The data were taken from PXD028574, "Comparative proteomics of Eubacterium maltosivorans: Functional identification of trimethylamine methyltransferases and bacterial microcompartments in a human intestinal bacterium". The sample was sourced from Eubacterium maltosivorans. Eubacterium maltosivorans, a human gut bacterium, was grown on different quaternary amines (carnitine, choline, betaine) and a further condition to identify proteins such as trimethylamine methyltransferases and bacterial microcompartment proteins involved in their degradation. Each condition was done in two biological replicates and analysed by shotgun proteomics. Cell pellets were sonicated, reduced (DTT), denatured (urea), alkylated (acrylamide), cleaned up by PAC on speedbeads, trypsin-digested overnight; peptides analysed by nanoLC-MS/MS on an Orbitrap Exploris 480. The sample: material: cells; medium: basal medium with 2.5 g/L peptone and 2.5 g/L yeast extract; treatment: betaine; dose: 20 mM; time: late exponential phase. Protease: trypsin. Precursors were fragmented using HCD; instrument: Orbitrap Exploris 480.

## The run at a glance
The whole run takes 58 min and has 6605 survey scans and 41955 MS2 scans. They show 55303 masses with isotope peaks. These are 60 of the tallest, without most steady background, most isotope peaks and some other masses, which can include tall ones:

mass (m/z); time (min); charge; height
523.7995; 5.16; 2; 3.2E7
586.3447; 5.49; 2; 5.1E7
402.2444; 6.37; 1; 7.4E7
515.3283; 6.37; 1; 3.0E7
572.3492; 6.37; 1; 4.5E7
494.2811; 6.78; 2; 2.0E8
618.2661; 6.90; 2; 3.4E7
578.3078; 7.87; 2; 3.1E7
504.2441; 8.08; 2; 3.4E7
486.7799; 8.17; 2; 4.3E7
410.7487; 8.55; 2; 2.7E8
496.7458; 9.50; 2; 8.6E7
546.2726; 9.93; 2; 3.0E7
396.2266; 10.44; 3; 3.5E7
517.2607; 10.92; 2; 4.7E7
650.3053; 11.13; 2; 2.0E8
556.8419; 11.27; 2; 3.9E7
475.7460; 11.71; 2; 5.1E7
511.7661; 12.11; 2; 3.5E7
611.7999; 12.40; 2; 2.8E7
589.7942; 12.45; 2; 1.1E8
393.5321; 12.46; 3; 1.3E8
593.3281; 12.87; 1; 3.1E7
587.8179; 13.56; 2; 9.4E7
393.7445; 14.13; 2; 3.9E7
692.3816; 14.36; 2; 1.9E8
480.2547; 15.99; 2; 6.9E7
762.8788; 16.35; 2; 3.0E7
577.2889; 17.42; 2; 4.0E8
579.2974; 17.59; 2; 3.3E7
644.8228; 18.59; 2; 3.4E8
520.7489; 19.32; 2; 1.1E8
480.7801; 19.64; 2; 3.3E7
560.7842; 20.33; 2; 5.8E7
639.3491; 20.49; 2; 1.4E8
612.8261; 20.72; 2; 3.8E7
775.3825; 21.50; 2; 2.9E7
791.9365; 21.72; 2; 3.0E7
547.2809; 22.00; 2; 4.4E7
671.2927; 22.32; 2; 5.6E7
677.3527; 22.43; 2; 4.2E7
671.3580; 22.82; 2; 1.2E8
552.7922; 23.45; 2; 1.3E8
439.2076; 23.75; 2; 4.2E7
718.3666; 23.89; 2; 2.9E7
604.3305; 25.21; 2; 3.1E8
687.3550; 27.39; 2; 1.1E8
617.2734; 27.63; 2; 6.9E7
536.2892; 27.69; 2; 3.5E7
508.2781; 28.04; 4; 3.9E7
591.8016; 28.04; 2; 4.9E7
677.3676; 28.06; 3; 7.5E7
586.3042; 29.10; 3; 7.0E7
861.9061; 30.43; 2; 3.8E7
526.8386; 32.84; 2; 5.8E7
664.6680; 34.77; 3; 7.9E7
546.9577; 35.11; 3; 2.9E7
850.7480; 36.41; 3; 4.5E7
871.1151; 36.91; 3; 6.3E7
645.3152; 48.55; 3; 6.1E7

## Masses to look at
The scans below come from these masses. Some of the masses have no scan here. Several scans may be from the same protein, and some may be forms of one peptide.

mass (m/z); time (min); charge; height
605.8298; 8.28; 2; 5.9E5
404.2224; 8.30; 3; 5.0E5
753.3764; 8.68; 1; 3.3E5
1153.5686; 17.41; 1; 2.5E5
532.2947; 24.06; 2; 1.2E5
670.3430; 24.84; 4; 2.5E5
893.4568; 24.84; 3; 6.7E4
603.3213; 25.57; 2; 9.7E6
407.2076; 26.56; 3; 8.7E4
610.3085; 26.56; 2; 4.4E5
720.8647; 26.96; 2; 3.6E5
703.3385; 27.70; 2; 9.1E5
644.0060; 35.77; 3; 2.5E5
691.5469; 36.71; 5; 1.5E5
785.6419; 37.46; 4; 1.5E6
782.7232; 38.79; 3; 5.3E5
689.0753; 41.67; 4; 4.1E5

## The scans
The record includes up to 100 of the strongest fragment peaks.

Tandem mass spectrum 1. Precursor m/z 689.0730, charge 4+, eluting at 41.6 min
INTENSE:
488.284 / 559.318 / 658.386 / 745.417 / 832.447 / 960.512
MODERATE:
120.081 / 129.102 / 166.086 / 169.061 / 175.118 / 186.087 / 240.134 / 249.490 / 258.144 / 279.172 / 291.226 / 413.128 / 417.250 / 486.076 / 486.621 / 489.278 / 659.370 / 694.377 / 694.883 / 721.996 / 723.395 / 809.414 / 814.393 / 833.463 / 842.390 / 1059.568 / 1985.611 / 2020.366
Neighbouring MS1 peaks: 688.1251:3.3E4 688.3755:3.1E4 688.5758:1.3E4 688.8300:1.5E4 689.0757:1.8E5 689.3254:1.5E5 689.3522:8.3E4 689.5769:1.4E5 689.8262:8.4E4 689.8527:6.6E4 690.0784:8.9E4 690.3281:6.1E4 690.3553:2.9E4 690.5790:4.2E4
Explained peaks: nothing assigned
Top candidate: unassigned

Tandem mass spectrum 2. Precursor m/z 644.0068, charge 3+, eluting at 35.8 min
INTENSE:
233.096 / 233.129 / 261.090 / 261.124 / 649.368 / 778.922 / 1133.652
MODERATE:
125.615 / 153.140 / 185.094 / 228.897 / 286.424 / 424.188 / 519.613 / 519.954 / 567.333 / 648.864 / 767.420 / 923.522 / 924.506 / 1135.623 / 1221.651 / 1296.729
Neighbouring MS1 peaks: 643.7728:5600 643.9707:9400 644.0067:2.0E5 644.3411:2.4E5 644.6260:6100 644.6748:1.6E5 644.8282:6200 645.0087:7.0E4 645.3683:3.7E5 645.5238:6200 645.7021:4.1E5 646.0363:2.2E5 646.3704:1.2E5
Explained peaks: 923.522 = y8, 1133.652 = y10 +PL, 567.333 = y10 2+, 1296.729 = y11 +Y, 648.864 = y11 2+, 778.922 = y13 2+ +PY, 519.613 = y13 3+, 261.090 = b2 +EM, 233.096 = a2, 233.129 = PY-CO internal, 261.124 = PY internal, 424.188 = PYY internal, 649.368 = y11 2+ 13C
Top candidate: EMIPYYPLGVYKDITK
Probability correct: 90%
Next best: none

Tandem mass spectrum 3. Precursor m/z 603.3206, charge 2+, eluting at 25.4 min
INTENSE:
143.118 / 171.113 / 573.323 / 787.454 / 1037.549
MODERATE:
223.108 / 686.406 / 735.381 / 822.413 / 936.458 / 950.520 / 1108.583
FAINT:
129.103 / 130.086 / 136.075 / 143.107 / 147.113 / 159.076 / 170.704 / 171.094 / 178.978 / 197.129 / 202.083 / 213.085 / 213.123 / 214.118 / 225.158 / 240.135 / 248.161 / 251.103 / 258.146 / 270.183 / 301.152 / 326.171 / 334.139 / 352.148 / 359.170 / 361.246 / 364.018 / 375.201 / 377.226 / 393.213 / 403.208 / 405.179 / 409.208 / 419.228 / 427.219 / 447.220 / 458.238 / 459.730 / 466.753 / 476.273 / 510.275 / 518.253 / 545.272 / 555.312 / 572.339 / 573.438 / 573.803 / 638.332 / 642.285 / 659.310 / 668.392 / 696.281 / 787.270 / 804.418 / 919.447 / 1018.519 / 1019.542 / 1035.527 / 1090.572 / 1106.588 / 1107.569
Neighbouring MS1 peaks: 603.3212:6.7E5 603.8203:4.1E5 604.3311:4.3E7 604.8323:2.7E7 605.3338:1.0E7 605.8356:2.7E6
Explained peaks: 147.113 = y1 +K, 377.226 = y3 +VM, 638.332 = y5 +FN, 735.381 = y6 +P, 822.413 = y7 +S, 936.458 = y8 +N, 1035.527 = y9 +V, 171.113 = b2 +VA, 270.183 = b3 +V, 129.103 = y1-H2O, 130.086 = y1-NH3, 804.418 = y7-H2O, 919.447 = y8-NH3, 459.730 = y8-H2O 2+, 1018.519 = y9-NH3, 545.272 = y10-NH3 2+, 143.118 = a2, 301.152 = VNS internal, 359.170 = PFN internal, 458.238 = PFNV internal
Top candidate: VAVNSPFNVMK
Probability correct: 99%
Next best: none

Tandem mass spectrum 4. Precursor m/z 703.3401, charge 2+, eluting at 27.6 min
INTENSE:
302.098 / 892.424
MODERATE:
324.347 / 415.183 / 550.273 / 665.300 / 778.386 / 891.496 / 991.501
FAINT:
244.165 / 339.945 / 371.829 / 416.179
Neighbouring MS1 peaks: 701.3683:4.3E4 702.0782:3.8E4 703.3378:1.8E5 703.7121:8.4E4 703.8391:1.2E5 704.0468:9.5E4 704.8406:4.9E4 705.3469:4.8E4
Explained peaks: 550.273 = y5, 665.300 = y6 +D, 778.386 = y7 +I, 892.424 = y8 +N, 991.501 = y9 +V, 302.098 = b3 +DGE, 415.183 = b4 +L
Top candidate: DGELVNIDGFGNR
Probability correct: 99%
Next best: none

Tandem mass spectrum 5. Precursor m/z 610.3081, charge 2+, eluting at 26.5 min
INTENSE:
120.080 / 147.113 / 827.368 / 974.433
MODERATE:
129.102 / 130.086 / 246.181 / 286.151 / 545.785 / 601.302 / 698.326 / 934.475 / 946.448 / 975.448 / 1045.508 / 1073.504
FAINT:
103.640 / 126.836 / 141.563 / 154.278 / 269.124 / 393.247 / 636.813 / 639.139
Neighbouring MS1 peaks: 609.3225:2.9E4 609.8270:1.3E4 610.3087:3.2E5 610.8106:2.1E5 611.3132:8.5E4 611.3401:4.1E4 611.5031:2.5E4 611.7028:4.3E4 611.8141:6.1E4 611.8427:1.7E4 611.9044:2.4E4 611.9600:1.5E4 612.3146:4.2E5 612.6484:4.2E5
Explained peaks: 147.113 = y1 +K, 246.181 = y2 +V, 393.247 = y3 +F, 934.475 = y7, 545.785 = y8 2+ +R, 286.151 = b2 +ER, 698.326 = b5 +PWE, 827.368 = b6 +E, 974.433 = b7 +F, 1073.504 = b8 +V, 129.102 = y1-H2O, 130.086 = y1-NH3, 269.124 = b2-NH3, 1045.508 = a8, 601.302 = precursor-H2O 2+, 120.080 = imm F
Top candidate: ERPWEEFVK
Probability correct: 99%
Next best: none

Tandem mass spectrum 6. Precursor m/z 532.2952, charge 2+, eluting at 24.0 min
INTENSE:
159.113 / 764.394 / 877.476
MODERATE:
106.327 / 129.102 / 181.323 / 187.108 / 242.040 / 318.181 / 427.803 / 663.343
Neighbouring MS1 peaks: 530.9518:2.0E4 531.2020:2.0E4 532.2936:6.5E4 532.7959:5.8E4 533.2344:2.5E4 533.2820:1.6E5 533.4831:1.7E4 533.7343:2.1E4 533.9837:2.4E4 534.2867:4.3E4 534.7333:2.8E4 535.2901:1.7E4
Explained peaks: 318.181 = y3 +NGK, 663.343 = y6 +TMI, 764.394 = y7 +T, 877.476 = y8 +I, 187.108 = b2 +SV, 129.102 = y1-H2O, 159.113 = a2
Top candidate: SVITTMINGK
Probability correct: 90%
Next best: none

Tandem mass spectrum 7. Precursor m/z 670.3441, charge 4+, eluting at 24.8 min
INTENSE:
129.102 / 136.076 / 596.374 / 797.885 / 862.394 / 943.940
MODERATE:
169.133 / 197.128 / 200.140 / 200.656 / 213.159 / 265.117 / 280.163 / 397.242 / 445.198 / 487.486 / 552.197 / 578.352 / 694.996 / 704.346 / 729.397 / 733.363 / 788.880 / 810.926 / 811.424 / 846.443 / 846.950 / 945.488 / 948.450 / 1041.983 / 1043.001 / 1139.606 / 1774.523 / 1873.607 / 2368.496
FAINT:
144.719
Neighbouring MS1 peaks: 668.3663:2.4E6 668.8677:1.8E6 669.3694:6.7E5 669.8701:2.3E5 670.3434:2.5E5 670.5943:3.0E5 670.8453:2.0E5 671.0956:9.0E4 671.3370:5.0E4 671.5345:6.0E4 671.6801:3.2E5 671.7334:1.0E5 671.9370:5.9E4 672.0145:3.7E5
Explained peaks: 704.346 = y6, 945.488 = y8 +IQ, 733.363 = y12 2+, 797.885 = y13 2+ +E, 862.394 = y14 2+ +E, 943.940 = y15 2+ +Y, 1041.983 = y17 2+ +PV, 694.996 = y17 3+, 200.140 = b2 +AK, 596.374 = b6, 129.102 = y1-H2O, 788.880 = y13-H2O 2+, 280.163 = b3-NH3, 169.133 = PV-CO internal, 197.128 = PV internal, 397.242 = PVTV internal, 136.076 = imm Y
Top candidate: AKPVTVPVYEENDYKIQAEDIEK
Probability correct: 90%
Next best: none

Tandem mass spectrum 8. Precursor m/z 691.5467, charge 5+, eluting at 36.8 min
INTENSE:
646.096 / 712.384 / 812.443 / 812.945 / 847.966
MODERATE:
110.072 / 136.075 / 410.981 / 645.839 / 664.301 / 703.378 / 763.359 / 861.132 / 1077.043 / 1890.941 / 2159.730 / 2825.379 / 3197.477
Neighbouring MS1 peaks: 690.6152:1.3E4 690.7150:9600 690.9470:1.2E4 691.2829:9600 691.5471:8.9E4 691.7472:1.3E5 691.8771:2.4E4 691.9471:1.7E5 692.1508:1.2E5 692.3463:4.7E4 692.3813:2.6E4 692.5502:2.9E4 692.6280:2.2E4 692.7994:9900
Explained peaks: 712.384 = y14 2+, 812.443 = y16 2+ +SI, 847.966 = y17 2+ +A, 664.301 = b6, 763.359 = b7 +V, 703.378 = y14-H2O 2+, 110.072 = imm H, 136.075 = imm Y, 812.945 = y16 2+ 13C
Top candidate: VHPDNTVFTYQGDGDLASIGTAEIIHAAARGEK
Probability correct: 60%
Next best: anything else (40%)

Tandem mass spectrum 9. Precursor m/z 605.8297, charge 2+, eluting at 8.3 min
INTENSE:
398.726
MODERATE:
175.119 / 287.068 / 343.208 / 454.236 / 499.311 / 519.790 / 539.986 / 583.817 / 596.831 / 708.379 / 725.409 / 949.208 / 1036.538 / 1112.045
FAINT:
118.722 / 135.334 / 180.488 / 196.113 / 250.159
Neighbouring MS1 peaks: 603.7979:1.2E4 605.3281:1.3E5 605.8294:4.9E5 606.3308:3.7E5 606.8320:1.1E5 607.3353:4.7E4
Explained peaks: 175.119 = y1 +R, 343.208 = y3 +PA, 499.311 = y4 +R, 725.409 = y6 +PE, 398.726 = y7 2+ +A, 519.790 = y9 2+ +LE, 1036.538 = b10, 708.379 = y6-NH3, 454.236 = y8-H2O 2+, 596.831 = precursor-H2O 2+
Top candidate: ATLEAPERPAR
Probability correct: 99%
Next best: none

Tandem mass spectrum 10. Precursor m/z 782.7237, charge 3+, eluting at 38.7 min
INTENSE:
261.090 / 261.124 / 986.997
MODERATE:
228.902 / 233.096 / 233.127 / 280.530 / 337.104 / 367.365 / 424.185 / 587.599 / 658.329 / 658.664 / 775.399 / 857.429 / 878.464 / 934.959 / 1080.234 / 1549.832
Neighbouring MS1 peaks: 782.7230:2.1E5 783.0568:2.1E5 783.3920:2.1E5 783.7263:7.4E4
Against scan 2, this peptide measures about 416.15 Da heavier. Shared peaks include scan 2's b2. Shifted by that mass, divided by the ion's charge: scan 2's y10 to 1549.832 (y14 here), y10 2+ to 775.399 (y14 2+ here), y13 2+ to 986.997 (y17 2+ here).
Explained peaks: 1549.832 = y14, 775.399 = y14 2+, 986.997 = y17 2+ +PYY, 261.090 = b2 +EM, 233.096 = a2, 424.185 = PYY internal
Top candidate: EMIPYYPLGVYKDITKEAES
Probability correct: 60%
Next best: anything else (40%)

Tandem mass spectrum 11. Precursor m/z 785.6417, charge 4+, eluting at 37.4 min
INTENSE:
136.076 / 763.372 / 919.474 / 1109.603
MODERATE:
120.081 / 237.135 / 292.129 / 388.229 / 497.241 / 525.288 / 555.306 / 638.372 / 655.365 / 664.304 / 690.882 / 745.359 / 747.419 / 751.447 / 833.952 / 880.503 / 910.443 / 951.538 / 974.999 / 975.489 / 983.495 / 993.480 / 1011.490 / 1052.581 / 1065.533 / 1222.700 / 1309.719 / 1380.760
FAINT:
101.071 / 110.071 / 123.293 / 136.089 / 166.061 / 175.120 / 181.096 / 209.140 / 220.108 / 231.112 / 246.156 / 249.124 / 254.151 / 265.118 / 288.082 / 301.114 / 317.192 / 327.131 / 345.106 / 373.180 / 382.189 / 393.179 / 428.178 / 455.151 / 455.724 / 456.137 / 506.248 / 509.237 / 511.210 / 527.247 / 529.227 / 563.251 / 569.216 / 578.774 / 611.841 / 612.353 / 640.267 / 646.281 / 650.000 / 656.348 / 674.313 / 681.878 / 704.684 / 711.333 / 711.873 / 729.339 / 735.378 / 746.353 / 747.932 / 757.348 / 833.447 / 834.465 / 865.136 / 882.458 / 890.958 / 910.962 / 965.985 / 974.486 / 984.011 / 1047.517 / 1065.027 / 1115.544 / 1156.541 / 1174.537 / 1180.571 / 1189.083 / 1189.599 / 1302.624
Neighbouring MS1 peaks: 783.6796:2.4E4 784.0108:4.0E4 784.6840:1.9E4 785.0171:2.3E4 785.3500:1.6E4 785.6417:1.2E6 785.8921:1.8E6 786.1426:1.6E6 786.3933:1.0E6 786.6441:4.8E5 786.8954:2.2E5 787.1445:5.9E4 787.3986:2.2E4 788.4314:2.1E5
Explained peaks: 175.120 = y1 +R, 246.156 = y2 +A, 317.192 = y3 +A, 388.229 = y4 +A, 525.288 = y5 +H, 638.372 = y6 +I, 751.447 = y7 +I, 880.503 = y8 +E, 951.538 = y9 +A, 1052.581 = y10 +T, 1109.603 = y11 +G, 555.306 = y11 2+, 1222.700 = y12 +I, 611.841 = y12 2+, 1309.719 = y13 +S, 655.365 = y13 2+, 1380.760 = y14 +A, 690.882 = y14 2+, 747.419 = y15 2+ +L, 833.447 = y17 2+ +GD, 890.958 = y18 2+ +D, 919.474 = y19 2+ +G, 983.495 = y20 2+ +Q, 1065.027 = y21 2+ +Y, 1115.544 = y22 2+ +T, 1189.083 = y23 2+ +F, 237.135 = b2 +VH, 563.251 = b5 +PDN, 664.304 = b6 +T, 763.372 = b7 +V, 382.189 = b7 2+, 910.443 = b8 +F, 455.724 = b8 2+, 1011.490 = b9 +T, 506.248 = b9 2+, 1174.537 = b10 +Y, 1302.624 = b11 +Q, 681.878 = y14-H2O 2+, 882.458 = y18-NH3 2+, 910.962 = y19-NH3 2+, 974.486 = y20-H2O 2+, 974.999 = y20-NH3 2+, 1180.571 = y23-NH3 2+, 745.359 = b7-H2O, 746.353 = b7-NH3, 373.180 = b7-H2O 2+, 993.480 = b9-H2O, 497.241 = b9-H2O 2+, 1156.541 = b10-H2O, 578.774 = b10-H2O 2+, 757.348 = b14-H2O 2+, 209.140 = a2, 735.378 = a7, 231.112 = FT-H2O internal, 249.124 = FT internal, 265.118 = TY internal, 288.082 = DGD internal, 292.129 = YQ internal, 301.114 = QGD internal, 327.131 = PDN internal, 345.106 = GDGD internal, 393.179 = TYQ internal, 428.178 = PDNT internal, 527.247 = PDNTV internal, 674.313 = PDNTVF internal, 101.071 = imm Q, 110.071 = imm H, 120.081 = imm F, 136.076 = imm Y, 833.952 = y17 2+ 13C, 1065.533 = y21 2+ 13C
Top candidate: VHPDNTVFTYQGDGDLASIGTAEIIHAAAR
Probability correct: 99%
Next best: none

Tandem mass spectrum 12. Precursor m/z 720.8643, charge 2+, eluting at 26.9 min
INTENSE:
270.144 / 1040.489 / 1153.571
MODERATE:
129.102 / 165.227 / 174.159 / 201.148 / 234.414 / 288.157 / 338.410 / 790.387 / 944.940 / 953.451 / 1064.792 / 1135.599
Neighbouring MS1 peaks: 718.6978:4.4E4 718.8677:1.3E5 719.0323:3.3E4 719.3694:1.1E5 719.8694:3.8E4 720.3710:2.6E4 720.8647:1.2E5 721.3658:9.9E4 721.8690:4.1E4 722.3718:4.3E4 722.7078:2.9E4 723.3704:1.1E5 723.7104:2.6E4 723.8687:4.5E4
Explained peaks: 790.387 = y7, 953.451 = y8 +Y, 1040.489 = y9 +S, 1153.571 = y10 +L, 288.157 = b3 +SSI, 129.102 = y1-H2O, 270.144 = b3-H2O
Top candidate: SSILSYSENALEK
Probability correct: 90%
Next best: none

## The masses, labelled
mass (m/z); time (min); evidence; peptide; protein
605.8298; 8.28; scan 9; ATLEAPERPAR; ispH
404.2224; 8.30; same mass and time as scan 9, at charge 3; ATLEAPERPAR; ispH
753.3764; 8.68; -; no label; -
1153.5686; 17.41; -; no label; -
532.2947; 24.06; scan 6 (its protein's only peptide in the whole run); SVITTMINGK; Putative aminohydrolase SsnA (A0A2A5TAC3) (rests on one peptide)
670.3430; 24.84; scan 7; AKPVTVPVYEENDYKIQAEDIEK; Aminotransferase (A0A4P9C9D1)
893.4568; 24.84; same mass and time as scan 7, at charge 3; AKPVTVPVYEENDYKIQAEDIEK; Aminotransferase (A0A4P9C9D1)
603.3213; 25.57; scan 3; VAVNSPFNVMK; 2-oxoglutarate oxidoreductase (A0A4V1GMI4)
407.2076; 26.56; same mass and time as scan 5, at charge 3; ERPWEEFVK; ispH
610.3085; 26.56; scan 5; ERPWEEFVK; ispH
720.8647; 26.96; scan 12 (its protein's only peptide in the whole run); SSILSYSENALEK; hisD (rests on one peptide)
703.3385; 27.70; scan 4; DGELVNIDGFGNR; Lactate utilization protein (A0A4P9CAM1)
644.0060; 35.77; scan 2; EMIPYYPLGVYKDITK; 2-oxoglutarate oxidoreductase (A0A4V1GMI4)
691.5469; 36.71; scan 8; VHPDNTVFTYQGDGDLASIGTAEIIHAAARGEK (uncertain); 2-oxoglutarate oxidoreductase (A0A4V1GMI4), if the peptide is right
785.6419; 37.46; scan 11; VHPDNTVFTYQGDGDLASIGTAEIIHAAAR; 2-oxoglutarate oxidoreductase (A0A4V1GMI4)
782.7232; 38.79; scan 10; EMIPYYPLGVYKDITKEAES (uncertain); 2-oxoglutarate oxidoreductase (A0A4V1GMI4), if the peptide is right
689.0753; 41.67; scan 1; no label; -

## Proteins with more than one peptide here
- Scans 2, 3 and 11: 3 peptides of 2-oxoglutarate oxidoreductase (CPZ25_019425, A0A4V1GMI4). These scans cover residues 82-111, 176-186 and 231-246 of its 250 residues. Scans 8 and 10 may belong here too.
- Scans 5 and 9: 2 peptides of 4-hydroxy-3-methylbut-2-enyl diphosphate reductase (ispH, A0A2A5TA71). These scans cover residues 577-585 and 660-670 of its 730 residues.